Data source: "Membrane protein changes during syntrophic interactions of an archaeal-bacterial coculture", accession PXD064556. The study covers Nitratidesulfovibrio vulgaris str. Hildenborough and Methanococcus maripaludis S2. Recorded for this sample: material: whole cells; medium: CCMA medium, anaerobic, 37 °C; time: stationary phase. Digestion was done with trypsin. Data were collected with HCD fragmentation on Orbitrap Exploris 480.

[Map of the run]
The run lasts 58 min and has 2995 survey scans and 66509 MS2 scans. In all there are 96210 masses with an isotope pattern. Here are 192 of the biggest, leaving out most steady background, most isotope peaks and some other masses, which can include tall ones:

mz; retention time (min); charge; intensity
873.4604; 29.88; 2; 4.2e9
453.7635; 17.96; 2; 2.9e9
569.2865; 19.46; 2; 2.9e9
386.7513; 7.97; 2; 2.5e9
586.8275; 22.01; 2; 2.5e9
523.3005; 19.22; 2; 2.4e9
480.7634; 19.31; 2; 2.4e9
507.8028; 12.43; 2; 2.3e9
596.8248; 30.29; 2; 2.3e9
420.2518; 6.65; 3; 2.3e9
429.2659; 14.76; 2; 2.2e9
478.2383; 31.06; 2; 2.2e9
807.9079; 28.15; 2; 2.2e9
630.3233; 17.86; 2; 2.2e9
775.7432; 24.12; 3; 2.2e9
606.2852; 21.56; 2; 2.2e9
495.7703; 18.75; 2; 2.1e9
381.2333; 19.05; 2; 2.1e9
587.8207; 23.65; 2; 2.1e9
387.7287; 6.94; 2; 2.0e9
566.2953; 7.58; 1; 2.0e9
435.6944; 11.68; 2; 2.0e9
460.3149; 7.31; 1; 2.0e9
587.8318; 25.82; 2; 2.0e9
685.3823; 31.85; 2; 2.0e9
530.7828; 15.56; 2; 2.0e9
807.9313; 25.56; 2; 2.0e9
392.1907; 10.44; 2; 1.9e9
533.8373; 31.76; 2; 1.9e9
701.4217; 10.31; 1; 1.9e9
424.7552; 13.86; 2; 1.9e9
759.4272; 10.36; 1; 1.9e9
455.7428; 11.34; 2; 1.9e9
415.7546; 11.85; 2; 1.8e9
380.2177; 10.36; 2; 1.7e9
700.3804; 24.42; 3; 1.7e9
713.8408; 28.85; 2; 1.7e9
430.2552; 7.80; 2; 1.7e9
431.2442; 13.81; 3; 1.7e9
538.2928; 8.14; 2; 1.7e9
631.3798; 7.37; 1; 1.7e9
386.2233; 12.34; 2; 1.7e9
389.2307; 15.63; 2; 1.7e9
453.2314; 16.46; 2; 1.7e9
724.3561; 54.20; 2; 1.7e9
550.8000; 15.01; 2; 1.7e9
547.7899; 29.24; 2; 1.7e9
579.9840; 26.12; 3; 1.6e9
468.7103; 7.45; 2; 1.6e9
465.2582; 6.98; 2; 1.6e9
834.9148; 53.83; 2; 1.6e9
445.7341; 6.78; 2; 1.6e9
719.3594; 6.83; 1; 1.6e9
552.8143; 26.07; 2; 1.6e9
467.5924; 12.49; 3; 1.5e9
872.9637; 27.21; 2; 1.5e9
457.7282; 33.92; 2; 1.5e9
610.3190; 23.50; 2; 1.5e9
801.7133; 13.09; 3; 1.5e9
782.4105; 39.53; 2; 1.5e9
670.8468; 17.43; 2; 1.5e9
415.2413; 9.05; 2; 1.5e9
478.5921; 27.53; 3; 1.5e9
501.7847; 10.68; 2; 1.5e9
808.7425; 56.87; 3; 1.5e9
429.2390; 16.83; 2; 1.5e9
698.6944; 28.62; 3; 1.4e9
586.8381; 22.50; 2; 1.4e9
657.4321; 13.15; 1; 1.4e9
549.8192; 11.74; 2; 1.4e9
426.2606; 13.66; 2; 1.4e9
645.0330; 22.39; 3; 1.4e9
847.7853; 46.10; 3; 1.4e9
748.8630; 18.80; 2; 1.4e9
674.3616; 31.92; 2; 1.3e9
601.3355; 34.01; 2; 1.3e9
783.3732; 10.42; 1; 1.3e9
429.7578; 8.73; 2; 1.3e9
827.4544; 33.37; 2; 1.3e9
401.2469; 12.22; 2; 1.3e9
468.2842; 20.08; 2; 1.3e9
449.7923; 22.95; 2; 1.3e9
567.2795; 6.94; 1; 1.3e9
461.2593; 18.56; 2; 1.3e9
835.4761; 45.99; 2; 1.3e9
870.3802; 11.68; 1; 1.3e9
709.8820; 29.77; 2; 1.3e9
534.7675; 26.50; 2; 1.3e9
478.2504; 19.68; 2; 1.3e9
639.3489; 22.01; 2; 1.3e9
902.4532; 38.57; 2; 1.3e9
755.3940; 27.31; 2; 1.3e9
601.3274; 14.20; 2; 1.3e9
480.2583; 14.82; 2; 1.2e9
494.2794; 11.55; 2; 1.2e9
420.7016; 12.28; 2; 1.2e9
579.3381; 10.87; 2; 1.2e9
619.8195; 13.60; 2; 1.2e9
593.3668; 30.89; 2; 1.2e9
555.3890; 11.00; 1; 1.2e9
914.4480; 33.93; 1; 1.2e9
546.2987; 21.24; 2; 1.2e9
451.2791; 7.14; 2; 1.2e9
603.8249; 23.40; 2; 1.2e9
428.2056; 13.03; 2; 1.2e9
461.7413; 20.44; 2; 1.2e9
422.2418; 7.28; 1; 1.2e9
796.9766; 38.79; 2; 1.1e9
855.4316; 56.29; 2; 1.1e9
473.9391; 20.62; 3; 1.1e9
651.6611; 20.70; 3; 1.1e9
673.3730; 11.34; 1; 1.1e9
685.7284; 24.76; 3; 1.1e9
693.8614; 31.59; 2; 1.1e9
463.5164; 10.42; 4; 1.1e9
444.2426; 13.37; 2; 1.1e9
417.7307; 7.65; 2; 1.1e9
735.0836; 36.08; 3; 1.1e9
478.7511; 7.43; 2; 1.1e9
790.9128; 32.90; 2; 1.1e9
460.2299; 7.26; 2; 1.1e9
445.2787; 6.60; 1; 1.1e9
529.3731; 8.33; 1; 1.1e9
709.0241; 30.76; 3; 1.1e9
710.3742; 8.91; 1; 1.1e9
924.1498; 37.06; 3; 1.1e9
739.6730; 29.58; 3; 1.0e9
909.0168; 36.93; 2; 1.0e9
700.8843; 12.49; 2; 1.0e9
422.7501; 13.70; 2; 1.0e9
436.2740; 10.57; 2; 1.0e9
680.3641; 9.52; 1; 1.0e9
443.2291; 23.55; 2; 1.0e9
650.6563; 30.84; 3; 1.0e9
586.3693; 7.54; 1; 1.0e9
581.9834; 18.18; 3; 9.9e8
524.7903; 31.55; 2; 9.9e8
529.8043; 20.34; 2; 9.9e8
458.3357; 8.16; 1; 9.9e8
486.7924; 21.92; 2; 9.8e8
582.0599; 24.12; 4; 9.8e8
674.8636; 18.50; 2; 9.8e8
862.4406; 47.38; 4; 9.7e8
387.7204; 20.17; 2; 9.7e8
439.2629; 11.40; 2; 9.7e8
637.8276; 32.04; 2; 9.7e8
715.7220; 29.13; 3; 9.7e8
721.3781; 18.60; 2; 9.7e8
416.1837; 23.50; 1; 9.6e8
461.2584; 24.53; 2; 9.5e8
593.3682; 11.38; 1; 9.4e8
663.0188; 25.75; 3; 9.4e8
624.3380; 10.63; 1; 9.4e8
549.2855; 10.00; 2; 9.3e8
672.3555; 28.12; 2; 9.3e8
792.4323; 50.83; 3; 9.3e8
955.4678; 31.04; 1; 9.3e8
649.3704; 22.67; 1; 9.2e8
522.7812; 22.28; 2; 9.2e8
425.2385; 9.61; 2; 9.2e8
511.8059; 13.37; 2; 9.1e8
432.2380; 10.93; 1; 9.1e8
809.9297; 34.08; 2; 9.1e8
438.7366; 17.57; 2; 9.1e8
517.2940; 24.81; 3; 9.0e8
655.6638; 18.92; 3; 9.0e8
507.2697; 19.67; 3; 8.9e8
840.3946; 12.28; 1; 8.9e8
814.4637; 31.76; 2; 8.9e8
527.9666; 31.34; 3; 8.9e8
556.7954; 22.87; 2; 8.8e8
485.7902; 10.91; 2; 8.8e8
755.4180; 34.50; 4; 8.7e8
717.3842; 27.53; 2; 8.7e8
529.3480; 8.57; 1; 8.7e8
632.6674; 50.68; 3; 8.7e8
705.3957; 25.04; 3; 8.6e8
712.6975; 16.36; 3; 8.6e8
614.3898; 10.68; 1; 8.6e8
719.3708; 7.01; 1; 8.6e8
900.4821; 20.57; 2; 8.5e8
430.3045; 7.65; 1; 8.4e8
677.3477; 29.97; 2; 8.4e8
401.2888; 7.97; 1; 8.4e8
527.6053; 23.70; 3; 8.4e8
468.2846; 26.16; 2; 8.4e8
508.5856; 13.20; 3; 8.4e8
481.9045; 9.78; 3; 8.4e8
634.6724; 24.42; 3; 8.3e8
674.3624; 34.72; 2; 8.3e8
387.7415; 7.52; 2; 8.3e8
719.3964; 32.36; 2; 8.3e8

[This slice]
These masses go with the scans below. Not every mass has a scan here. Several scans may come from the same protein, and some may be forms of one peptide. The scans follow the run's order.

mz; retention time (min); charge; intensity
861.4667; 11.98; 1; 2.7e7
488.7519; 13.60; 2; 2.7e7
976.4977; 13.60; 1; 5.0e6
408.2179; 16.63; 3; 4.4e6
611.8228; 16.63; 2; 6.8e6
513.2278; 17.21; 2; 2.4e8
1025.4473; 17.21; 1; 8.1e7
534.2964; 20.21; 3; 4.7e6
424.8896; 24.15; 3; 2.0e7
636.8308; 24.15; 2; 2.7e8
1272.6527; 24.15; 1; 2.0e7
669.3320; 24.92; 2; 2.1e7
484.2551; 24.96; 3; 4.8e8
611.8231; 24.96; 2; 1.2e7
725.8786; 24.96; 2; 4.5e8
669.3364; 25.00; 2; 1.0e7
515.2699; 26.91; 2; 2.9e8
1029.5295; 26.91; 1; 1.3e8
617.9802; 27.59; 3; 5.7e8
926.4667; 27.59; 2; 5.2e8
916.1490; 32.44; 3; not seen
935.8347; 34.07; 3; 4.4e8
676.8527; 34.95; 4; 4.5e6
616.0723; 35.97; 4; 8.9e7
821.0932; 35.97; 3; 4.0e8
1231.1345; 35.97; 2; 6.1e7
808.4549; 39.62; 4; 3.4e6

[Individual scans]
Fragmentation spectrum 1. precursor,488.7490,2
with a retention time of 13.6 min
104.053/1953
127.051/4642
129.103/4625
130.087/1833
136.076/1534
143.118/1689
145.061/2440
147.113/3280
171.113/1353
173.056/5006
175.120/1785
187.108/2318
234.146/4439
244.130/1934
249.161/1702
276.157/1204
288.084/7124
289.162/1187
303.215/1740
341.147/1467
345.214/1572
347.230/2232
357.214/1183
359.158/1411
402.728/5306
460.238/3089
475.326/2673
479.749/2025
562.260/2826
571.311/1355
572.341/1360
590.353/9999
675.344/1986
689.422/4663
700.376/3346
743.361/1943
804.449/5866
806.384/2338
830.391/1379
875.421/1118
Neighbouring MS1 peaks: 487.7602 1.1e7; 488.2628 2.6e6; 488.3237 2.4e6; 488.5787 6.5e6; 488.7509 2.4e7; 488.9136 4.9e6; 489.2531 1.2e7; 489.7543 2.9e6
Best candidate: GDDVDKISK (highly likely)
Labelled peaks: 590.353 is y5 | 288.084 is b3 | 804.449 is y7 | 402.728 is y7^2 | 173.056 is b2 | 689.422 is y6 | 129.103 is y1-H2O | 234.146 is y2 | 147.113 is y1 | 460.238 is y8^2 | 475.326 is y4 | 145.061 is a2 | 347.230 is y3 | 479.749 is parent-H2O^2 | 743.361 is b7 | 244.130 is int. DK | 130.087 is y1-NH3 | 345.214 is y6^2 | 830.391 is b8 | 572.341 is y5-H2O | 357.214 is int. DKI

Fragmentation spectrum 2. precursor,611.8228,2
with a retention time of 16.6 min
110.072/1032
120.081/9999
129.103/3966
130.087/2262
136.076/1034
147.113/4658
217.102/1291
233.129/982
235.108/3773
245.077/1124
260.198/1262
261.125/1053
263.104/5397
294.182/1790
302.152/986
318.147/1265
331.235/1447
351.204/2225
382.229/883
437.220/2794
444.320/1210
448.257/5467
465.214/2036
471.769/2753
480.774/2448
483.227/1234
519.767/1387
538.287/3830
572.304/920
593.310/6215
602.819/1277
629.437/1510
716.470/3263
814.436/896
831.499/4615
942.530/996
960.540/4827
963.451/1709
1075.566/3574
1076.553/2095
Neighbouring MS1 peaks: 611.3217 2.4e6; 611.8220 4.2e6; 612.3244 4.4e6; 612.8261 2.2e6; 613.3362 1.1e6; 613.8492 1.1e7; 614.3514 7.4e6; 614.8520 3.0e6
Best candidate: FDEDSGKIALK (almost certain)
Labelled peaks: 120.081 is F immonium | 263.104 is b2 | 960.540 is y9 | 147.113 is y1 | 831.499 is y8 | 129.103 is y1-H2O | 538.287 is y10^2 | 235.108 is a2 | 1075.566 is y10 | 716.470 is y7 | 471.769 is y9-H2O^2 | 480.774 is y9^2 | 130.087 is y1-NH3 | 963.451 is b9 | 629.437 is y6 | 331.235 is y3 | 602.819 is parent-H2O^2 | 260.198 is y2 | 444.320 is y4 | 245.077 is int. DE | 942.530 is y9-H2O

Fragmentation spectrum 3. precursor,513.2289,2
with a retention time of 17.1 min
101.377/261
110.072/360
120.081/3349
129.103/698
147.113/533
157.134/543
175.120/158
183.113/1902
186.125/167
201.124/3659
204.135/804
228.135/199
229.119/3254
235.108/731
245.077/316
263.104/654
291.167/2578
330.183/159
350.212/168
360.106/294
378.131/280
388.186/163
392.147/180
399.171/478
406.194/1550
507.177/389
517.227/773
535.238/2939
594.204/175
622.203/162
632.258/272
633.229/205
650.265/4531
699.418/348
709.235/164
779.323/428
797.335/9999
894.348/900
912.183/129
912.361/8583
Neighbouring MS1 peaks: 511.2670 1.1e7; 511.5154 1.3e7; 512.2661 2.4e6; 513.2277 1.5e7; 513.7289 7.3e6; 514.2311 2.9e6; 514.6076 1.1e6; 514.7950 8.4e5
Best candidate: LDFDEDSGK (almost certain)
Labelled peaks: 797.335 is y7 | 912.361 is y8 | 650.265 is y6 | 201.124 is a2 | 120.081 is F immonium | 229.119 is b2 | 535.238 is y5 | 291.167 is y3 | 406.194 is y4 | 894.348 is y8-H2O | 204.135 is y2 | 517.227 is y5-H2O | 235.108 is int. DF-CO | 129.103 is y1-H2O | 263.104 is int. DF | 147.113 is y1 | 399.171 is y7^2 | 779.323 is y7-H2O | 507.177 is int. DFDE | 245.077 is int. DE | 360.106 is int. DED | 378.131 is int. DFD | 632.258 is y6-H2O | 392.147 is int. FDE | 186.125 is y2-H2O | 388.186 is y4-H2O

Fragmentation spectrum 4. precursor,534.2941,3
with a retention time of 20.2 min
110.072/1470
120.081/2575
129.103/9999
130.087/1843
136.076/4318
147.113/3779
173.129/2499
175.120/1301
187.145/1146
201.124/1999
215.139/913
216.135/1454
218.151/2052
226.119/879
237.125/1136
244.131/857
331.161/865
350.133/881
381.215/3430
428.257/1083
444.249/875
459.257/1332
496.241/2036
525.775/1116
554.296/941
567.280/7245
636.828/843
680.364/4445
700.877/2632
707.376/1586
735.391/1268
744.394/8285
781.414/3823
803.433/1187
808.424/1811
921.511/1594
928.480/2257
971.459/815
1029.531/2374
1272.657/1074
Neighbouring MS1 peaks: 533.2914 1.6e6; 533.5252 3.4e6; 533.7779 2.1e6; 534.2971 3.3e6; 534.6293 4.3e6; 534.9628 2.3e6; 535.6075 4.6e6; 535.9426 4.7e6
Best candidate: ISKDKTFTIADYAK (almost certain)
Labelled peaks: 129.103 is y1-H2O | 744.394 is y13^2 | 567.280 is y5 | 680.364 is y6 | 136.076 is Y immonium | 781.414 is y7 | 147.113 is y1 | 381.215 is y3 | 700.877 is y12^2 | 120.081 is F immonium | 173.129 is a2 | 1029.531 is y9 | 928.480 is y8 | 218.151 is y2 | 496.241 is y4 | 201.124 is b2 | 130.087 is y1-NH3 | 921.511 is b8 | 216.135 is int. SK | 459.257 is int. SKDK | 735.391 is y13-H2O^2 | 803.433 is b7-NH3 | 187.145 is int. TI-CO | 1272.657 is y11 | 215.139 is int. TI | 444.249 is b4 | 331.161 is int. SKD | 244.131 is int. KD | 636.828 is y11^2

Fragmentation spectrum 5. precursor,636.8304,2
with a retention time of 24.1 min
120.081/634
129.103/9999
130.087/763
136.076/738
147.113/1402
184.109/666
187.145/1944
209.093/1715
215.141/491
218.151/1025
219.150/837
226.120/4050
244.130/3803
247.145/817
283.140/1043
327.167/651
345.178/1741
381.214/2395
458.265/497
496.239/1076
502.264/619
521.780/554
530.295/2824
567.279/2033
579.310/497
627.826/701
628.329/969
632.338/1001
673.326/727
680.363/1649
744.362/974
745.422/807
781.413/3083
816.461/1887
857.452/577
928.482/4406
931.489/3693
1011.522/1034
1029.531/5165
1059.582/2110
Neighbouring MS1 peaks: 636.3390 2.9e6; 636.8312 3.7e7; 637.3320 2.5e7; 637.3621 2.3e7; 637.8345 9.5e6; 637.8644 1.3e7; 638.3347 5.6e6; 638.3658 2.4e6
Compared with scan 4, this peptide measures about 328.21 Da lighter. Recurring here: scan 4's y2, y3, y4, y5, y6, y7, y8 and y9.
Best candidate: DKTFTIADYAK (almost certain)
Labelled peaks: 129.103 is y1-H2O | 1029.531 is y9 | 928.482 is y8 | 226.120 is b2-H2O | 244.130 is b2 | 781.413 is y7 | 381.214 is y3 | 567.279 is y5 | 345.178 is b3 | 680.363 is y6 | 147.113 is y1 | 496.239 is y4 | 1011.522 is y9-H2O | 218.151 is y2 | 628.329 is parent-H2O^2 M+1 | 130.087 is y1-NH3 | 136.076 is Y immonium | 627.826 is parent-H2O^2 | 327.167 is b3-H2O | 120.081 is F immonium | 579.310 is y10^2
Likely co-fragmented peptide: TLKDAINETLR, charge 2, m/z 637.36; its peaks: 215.141 is b2 | 458.265 is b4 | 632.338 is y5 | 745.422 is y6 | 816.461 is y7 | 931.489 is y8 | 1059.582 is y9

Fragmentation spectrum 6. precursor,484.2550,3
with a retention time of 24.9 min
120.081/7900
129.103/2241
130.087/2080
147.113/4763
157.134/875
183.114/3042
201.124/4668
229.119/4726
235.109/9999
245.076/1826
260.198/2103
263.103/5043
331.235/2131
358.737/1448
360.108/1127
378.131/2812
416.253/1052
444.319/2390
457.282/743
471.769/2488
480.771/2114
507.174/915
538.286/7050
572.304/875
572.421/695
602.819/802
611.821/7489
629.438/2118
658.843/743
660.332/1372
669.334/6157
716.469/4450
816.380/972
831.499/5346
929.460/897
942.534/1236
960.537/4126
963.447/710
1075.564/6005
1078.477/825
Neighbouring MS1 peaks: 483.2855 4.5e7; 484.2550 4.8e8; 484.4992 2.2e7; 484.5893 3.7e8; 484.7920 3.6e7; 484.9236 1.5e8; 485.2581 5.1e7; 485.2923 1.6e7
Relative to scan 2, this peptide measures about 228.11 Da heavier. The peaks in common include scan 2's y4, y6, y7, y8, y9, y9^2, y10 and y10^2.
Best candidate: LDFDEDSGKIALK (almost certain)
Labelled peaks: 235.109 is int. DF-CO | 120.081 is F immonium | 611.821 is y11^2 | 538.286 is y10^2 | 669.334 is y12^2 | 1075.564 is y10 | 831.499 is y8 | 263.103 is int. DF | 147.113 is y1 | 229.119 is b2 | 201.124 is a2 | 716.469 is y7 | 960.537 is y9 | 378.131 is int. DFD | 471.769 is y9-H2O^2 | 444.319 is y4 | 129.103 is y1-H2O | 331.235 is y3 | 629.438 is y6 | 480.771 is y9^2 | 260.198 is y2 | 130.087 is y1-NH3 | 245.076 is int. DE | 358.737 is y7^2 | 660.332 is y12-H2O^2 | 942.534 is y9-H2O | 416.253 is y8^2 | 507.174 is int. DFDE | 602.819 is y11-H2O^2 | 572.421 is y5

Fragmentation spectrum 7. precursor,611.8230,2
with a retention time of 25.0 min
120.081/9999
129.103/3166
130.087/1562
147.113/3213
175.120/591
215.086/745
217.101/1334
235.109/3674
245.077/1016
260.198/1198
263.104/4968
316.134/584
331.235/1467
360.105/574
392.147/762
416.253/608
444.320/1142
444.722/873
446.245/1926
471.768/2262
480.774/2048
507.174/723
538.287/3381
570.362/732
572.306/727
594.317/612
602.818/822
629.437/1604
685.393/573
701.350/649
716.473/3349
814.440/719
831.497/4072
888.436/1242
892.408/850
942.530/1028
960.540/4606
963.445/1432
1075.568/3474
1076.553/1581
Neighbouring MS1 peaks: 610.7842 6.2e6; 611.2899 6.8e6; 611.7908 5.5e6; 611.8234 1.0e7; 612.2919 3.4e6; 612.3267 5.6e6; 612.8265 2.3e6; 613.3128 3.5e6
Same precursor as scan 2, but 8 min later. Shared peaks include scan 2's y4, y6, y7, y8, y9, y9^2, y10 and y10^2.
Best candidate: FDEDSGKIALK (almost certain)
Labelled peaks: 120.081 is F immonium | 263.104 is b2 | 960.540 is y9 | 831.497 is y8 | 235.109 is a2 | 1075.568 is y10 | 538.287 is y10^2 | 716.473 is y7 | 147.113 is y1 | 129.103 is y1-H2O | 471.768 is y9-H2O^2 | 480.774 is y9^2 | 629.437 is y6 | 130.087 is y1-NH3 | 331.235 is y3 | 963.445 is b9 | 260.198 is y2 | 444.320 is y4 | 942.530 is y9-H2O | 245.077 is int. DE | 892.408 is b8 | 602.818 is parent-H2O^2 | 392.147 is b3 | 507.174 is b4 | 416.253 is y8^2 | 360.105 is int. DED

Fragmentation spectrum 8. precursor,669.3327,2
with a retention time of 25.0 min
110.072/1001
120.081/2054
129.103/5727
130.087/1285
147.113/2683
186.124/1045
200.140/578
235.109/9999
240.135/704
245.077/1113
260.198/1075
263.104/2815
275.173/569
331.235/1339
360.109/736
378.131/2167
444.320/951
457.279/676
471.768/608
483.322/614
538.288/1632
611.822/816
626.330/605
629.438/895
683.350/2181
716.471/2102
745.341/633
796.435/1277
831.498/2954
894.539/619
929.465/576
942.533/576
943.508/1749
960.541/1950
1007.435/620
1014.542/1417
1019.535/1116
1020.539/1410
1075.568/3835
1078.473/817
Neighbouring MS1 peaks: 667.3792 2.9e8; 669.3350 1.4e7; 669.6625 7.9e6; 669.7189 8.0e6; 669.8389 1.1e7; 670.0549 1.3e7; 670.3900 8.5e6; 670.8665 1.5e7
Relative to scan 6, this peptide measures about 113.09 Da lighter. The peaks in common include scan 6's y4, y6, y7, y8, y9, y10, y10^2 and y11^2.
Best candidate: DFDEDSGKIALK (almost certain)
Labelled peaks: 235.109 is a2 | 129.103 is y1-H2O | 1075.568 is y10 | 831.498 is y8 | 263.104 is b2 | 147.113 is y1 | 378.131 is b3 | 716.471 is y7 | 120.081 is F immonium | 960.541 is y9 | 943.508 is y9-NH3 | 538.288 is y10^2 | 331.235 is y3 | 130.087 is y1-NH3 | 245.077 is int. DE | 260.198 is y2 | 186.124 is int. GK | 444.320 is y4 | 629.438 is y6 | 1078.473 is b10 | 611.822 is y11^2 | 1007.435 is b9 | 471.768 is y9-H2O^2 | 942.533 is y9-H2O

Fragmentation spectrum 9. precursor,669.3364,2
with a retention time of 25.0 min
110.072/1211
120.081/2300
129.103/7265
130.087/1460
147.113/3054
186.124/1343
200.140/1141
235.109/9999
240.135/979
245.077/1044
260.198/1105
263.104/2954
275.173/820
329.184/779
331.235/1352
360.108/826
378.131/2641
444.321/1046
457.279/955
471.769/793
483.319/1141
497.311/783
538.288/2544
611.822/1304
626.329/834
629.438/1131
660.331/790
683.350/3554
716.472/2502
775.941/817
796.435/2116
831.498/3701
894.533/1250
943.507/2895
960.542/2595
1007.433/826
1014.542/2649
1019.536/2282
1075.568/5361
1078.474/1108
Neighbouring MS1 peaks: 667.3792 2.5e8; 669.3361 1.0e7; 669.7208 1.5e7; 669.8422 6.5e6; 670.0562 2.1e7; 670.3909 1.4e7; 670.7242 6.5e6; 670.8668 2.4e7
Same precursor as scan 8 and at about the same time. Recurring here: that scan's y4, y6, y7, y8, y9, y10, y10^2 and y11^2.
Best candidate: DFDEDSGKIALK (almost certain)
Labelled peaks: 235.109 is a2 | 129.103 is y1-H2O | 1075.568 is y10 | 831.498 is y8 | 147.113 is y1 | 263.104 is b2 | 943.507 is y9-NH3 | 378.131 is b3 | 960.542 is y9 | 538.288 is y10^2 | 716.472 is y7 | 120.081 is F immonium | 130.087 is y1-NH3 | 331.235 is y3 | 186.124 is int. GK | 611.822 is y11^2 | 629.438 is y6 | 1078.474 is b10 | 260.198 is y2 | 444.321 is y4 | 245.077 is int. DE | 360.108 is int. DED | 1007.433 is b9 | 471.769 is y9-H2O^2 | 660.331 is parent-H2O^2

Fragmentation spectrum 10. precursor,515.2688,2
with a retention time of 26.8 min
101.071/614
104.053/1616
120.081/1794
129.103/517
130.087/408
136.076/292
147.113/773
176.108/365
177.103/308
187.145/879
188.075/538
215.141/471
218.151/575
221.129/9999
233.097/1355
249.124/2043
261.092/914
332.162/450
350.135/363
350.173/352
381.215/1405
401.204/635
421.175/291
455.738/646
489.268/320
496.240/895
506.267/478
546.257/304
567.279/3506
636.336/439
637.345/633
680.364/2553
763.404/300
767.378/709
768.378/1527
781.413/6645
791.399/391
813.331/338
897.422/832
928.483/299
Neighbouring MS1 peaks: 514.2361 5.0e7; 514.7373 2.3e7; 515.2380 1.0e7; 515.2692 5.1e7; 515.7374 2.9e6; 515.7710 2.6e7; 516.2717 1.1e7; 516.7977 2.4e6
Compared with scan 5, this peptide measures about 243.12 Da lighter. The peaks in common include scan 5's y1, y2, y3, y4, y5, y6, y7 and y8.
Best candidate: TFTIADYAK (almost certain)
Labelled peaks: 221.129 is a2 | 781.413 is y7 | 567.279 is y5 | 680.364 is y6 | 249.124 is b2 | 120.081 is F immonium | 381.215 is y3 | 496.240 is y4 | 187.145 is int. TI-CO | 147.113 is y1 | 455.738 is y8-H2O^2 | 401.204 is int. TIAD | 218.151 is y2 | 129.103 is y1-H2O | 506.267 is parent-H2O^2 | 215.141 is int. TI | 332.162 is b3-H2O | 130.087 is y1-NH3 | 350.135 is int. ADY | 350.173 is b3 | 763.404 is y7-H2O | 928.483 is y8 | 136.076 is Y immonium | 421.175 is int. ADYA

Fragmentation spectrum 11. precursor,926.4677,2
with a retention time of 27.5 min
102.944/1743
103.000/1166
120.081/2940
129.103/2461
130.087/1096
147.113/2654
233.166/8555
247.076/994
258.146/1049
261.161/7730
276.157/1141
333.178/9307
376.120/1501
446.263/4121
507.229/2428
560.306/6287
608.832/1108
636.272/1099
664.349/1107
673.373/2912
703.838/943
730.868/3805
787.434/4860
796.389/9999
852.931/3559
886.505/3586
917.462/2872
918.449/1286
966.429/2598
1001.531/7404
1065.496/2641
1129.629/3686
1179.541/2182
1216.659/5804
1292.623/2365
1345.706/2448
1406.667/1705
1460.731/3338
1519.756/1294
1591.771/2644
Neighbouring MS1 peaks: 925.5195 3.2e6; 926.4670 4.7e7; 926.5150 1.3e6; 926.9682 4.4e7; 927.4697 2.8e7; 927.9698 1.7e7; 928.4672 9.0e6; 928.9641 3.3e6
Best candidate: FLMDESKDVNINIGEK (almost certain)
Labelled peaks: 796.389 is y14^2 | 333.178 is y3 | 233.166 is a2 | 261.161 is b2 | 1001.531 is y9 | 560.306 is y5 | 1216.659 is y11 | 787.434 is y7 | 446.263 is y4 | 730.868 is y13^2 | 1129.629 is y10 | 886.505 is y8 | 852.931 is y15^2 | 1460.731 is y13 | 120.081 is F immonium | 917.462 is parent-H2O^2 | 147.113 is y1 | 1591.771 is y14 | 1065.496 is b9 | 966.429 is b8 | 129.103 is y1-H2O | 1345.706 is y12 | 507.229 is b4 | 1292.623 is b11 | 1179.541 is b10 | 1406.667 is b12 | 376.120 is int. MDE | 1519.756 is b13 | 276.157 is y2 | 608.832 is y11^2 | 664.349 is y12-H2O^2 | 636.272 is b5 | 130.087 is y1-NH3 | 258.146 is y2-H2O | 247.076 is int. MD | 703.838 is b12^2

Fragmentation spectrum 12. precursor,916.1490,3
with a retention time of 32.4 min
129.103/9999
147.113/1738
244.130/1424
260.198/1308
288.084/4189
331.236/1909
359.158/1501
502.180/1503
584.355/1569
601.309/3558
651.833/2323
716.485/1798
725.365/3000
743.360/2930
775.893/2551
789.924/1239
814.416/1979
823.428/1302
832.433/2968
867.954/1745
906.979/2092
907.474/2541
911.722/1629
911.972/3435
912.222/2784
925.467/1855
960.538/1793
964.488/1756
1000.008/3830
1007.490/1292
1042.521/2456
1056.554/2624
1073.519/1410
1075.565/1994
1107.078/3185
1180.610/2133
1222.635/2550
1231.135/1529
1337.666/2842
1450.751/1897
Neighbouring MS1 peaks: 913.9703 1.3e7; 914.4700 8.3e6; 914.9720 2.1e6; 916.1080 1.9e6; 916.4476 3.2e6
Compared with scan 6, the neutral mass is about 1295.68 Da heavier. Recurring here: scan 6's y1, y2, y3, y9 and y10.
Best candidate: DK(+42.01)TFTIADYAKLDFDEDSGKIALK (highly likely)
Labelled peaks: 129.103 is y1-H2O | 1000.008 is y18^2 | 1107.078 is y20^2 | 1337.666 is y12 | 1056.554 is y19^2 | 1222.635 is y11 | 907.474 is y16^2 M+1 | 1180.610 is y21^2 | 906.979 is y16^2 | 1075.565 is y10 | 331.236 is y3 | 1450.751 is y13 | 960.538 is y9 | 964.488 is y17^2 | 147.113 is y1 | 1231.135 is y22^2 | 260.198 is y2 | 789.924 is y14^2

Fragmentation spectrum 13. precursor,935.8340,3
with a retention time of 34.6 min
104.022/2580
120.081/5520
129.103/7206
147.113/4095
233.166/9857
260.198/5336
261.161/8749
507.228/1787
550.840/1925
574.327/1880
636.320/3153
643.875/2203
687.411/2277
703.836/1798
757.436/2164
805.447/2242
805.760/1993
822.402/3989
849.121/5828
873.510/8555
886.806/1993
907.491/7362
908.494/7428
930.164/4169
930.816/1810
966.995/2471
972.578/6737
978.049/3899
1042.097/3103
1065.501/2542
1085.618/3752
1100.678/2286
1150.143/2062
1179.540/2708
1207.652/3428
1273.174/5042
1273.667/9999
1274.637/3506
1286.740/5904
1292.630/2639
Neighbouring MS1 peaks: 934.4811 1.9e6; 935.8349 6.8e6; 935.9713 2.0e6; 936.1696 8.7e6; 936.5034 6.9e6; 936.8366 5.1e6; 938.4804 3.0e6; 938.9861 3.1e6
Compared with scan 11, this peptide measures about 953.56 Da heavier. The peaks in common include that scan's b2, b4, b9, b10, b11, b12^2 and y1. Moved by the same mass, divided by the ion's charge: that scan's y3 to 1286.740 (y12 here), y11^2 to 1085.618 (y20^2 here), y13^2 to 1207.652 (y22^2 here), y14^2 to 1273.174 (y23^2 here).
Best candidate: FLMDESKDVNINIGEKVSVLNAEIK (almost certain)
Labelled peaks: 1273.667 is b23^2 | 233.166 is a2 | 261.161 is b2 | 873.510 is y8 | 129.103 is y1-H2O | 972.578 is y9 | 1286.740 is y12 | 849.121 is y23^3 | 120.081 is F immonium | 260.198 is y2 | 1273.174 is y23^2 | 930.164 is parent-NH3^3 | 147.113 is y1 | 978.049 is y18^2 | 1085.618 is y20^2 | 1207.652 is y22^2 | 1042.097 is y19^2 | 1179.540 is b10 | 1292.630 is b11 | 1065.501 is b9 | 966.995 is b17^2 | 1100.678 is y10 | 687.411 is y6 | 643.875 is y12^2 | 757.436 is y14^2 | 1150.143 is y21^2 | 886.806 is y24^3 | 550.840 is y10^2 | 574.327 is y5 | 703.836 is b12^2 | 507.228 is b4

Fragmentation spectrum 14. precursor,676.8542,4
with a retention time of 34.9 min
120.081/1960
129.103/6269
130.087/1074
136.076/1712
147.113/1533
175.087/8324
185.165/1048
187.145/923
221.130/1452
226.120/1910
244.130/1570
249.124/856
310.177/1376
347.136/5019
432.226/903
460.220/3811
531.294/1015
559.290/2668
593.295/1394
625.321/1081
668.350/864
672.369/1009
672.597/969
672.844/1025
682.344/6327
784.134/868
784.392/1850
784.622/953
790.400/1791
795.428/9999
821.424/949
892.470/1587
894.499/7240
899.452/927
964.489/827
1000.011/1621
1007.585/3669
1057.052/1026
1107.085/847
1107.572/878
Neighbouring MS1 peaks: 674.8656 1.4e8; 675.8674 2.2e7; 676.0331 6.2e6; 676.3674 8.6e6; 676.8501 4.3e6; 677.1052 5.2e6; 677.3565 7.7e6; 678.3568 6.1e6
Relative to scan 12, this peptide measures about 42.04 Da lighter. Shared peaks include that scan's y1, y17^2, y18^2 and y20^2.
Best candidate: DKTFTIADYAKLDFDEDSGKIALK (highly likely)
Labelled peaks: 129.103 is y1-H2O | 120.081 is F immonium | 226.120 is b2-H2O | 136.076 is Y immonium | 1000.011 is y18^2 | 244.130 is b2 | 147.113 is y1 | 593.295 is b5 | 130.087 is y1-NH3 | 672.844 is parent-NH3^4 M+1 | 672.597 is parent-NH3^4 | 1107.085 is y20^2 | 964.489 is y17^2

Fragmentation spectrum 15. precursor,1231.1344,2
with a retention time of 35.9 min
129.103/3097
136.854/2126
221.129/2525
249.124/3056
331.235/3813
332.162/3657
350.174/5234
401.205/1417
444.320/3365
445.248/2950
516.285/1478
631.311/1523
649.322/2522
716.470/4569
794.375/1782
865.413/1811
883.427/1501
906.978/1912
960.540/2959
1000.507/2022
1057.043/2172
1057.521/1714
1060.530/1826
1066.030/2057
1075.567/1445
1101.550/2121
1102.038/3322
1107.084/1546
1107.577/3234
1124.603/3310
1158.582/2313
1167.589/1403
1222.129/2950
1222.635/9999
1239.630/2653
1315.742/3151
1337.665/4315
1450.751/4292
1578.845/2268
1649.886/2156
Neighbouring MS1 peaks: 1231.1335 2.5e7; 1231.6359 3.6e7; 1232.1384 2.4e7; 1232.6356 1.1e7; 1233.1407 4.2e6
Compared with scan 6, this peptide measures about 1010.51 Da heavier. Shared peaks include scan 6's y3, y4, y7, y9 and y10. Shifted by that mass: that scan's b2 to 1239.630 (b11 here).
Best candidate: TFTIADYAKLDFDEDSGKIALK (almost certain)
Labelled peaks: 1222.635 is y11 | 350.174 is b3 | 716.470 is y7 | 1337.665 is y12 | 1450.751 is y13 | 331.235 is y3 | 332.162 is b3-H2O | 444.320 is y4 | 1124.603 is b10 | 1107.577 is b10-NH3 | 129.103 is y1-H2O | 249.124 is b2 | 960.540 is y9 | 445.248 is b4-H2O | 1222.129 is parent-H2O^2 | 1239.630 is b11 | 221.129 is a2 | 649.322 is b6 | 1578.845 is y14 | 1649.886 is y15 | 1066.030 is b19^2 | 906.978 is y16^2 | 865.413 is b8-H2O | 794.375 is b7-H2O | 1107.084 is y20^2 | 631.311 is b6-H2O | 883.427 is b8 | 516.285 is b5-H2O | 1075.567 is y10 | 401.205 is int. TIAD

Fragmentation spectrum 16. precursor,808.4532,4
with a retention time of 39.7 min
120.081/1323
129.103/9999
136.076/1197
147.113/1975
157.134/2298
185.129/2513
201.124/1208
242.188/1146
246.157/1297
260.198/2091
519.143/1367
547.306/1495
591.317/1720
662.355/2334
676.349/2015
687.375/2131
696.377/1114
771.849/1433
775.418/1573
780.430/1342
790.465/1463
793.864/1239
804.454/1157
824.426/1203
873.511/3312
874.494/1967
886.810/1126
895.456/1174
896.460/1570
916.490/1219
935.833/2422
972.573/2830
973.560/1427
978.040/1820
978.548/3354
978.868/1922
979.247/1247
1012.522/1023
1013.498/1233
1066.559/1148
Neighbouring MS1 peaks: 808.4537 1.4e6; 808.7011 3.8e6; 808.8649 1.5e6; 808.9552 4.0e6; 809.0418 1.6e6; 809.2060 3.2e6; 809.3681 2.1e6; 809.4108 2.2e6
Relative to scan 13, the neutral mass is about 425.30 Da heavier. Shared peaks include that scan's y1, y2, y8, y9, y18^2 and y24^3. Moved by the same mass, divided by the ion's charge: that scan's b12^2 to 916.490 (b16^2 here).
Best candidate: IALKFLMDESKDVNINIGEKVSVLNAEIK (highly likely)
Labelled peaks: 129.103 is y1-H2O | 978.548 is y18^2 M+1 | 873.511 is y8 | 972.573 is y9 | 185.129 is b2 | 935.833 is y25^3 | 157.134 is a2 | 260.198 is y2 | 147.113 is y1 | 978.040 is y18^2 | 120.081 is F immonium | 916.490 is b16^2 | 242.188 is y2-H2O | 886.810 is y24^3

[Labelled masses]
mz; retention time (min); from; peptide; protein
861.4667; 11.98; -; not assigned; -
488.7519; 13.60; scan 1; GDDVDKISK; slp
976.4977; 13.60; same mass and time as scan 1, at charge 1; GDDVDKISK; slp
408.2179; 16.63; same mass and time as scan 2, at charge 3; FDEDSGKIALK; slp
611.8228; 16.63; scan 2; FDEDSGKIALK; slp
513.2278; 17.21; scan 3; LDFDEDSGK; slp
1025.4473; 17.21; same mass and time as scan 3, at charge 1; LDFDEDSGK; slp
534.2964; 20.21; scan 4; ISKDKTFTIADYAK; slp
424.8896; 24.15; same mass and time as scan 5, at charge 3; DKTFTIADYAK; slp
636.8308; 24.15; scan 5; DKTFTIADYAK; slp
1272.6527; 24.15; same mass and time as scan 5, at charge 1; DKTFTIADYAK; slp
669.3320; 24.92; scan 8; DFDEDSGKIALK; slp
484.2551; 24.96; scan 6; LDFDEDSGKIALK; slp
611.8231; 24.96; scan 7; FDEDSGKIALK; slp
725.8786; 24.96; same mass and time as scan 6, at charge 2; LDFDEDSGKIALK; slp
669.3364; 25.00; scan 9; DFDEDSGKIALK; slp
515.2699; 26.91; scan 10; TFTIADYAK; slp
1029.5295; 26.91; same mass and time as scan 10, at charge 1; TFTIADYAK; slp
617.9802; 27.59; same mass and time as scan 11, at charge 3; FLMDESKDVNINIGEK; slp
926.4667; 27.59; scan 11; FLMDESKDVNINIGEK; slp
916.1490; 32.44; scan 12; DK(+42.01)TFTIADYAKLDFDEDSGKIALK; slp
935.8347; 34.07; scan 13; FLMDESKDVNINIGEKVSVLNAEIK; slp
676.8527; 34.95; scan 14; DKTFTIADYAKLDFDEDSGKIALK; slp
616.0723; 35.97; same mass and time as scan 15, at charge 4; TFTIADYAKLDFDEDSGKIALK; slp
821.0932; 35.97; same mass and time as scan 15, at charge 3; TFTIADYAKLDFDEDSGKIALK; slp
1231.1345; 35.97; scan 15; TFTIADYAKLDFDEDSGKIALK; slp
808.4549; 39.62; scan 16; IALKFLMDESKDVNINIGEKVSVLNAEIK; slp

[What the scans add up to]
- Scans 1, 2, 3, 4, 5, 6, 7, 8, 9, 10, 11, 12, 13, 14, 15 and 16: 13 peptides of S-layer protein (slp, Q6M088, Methanococcus maripaludis). These scans cover residues 419-476 of its 575 residues.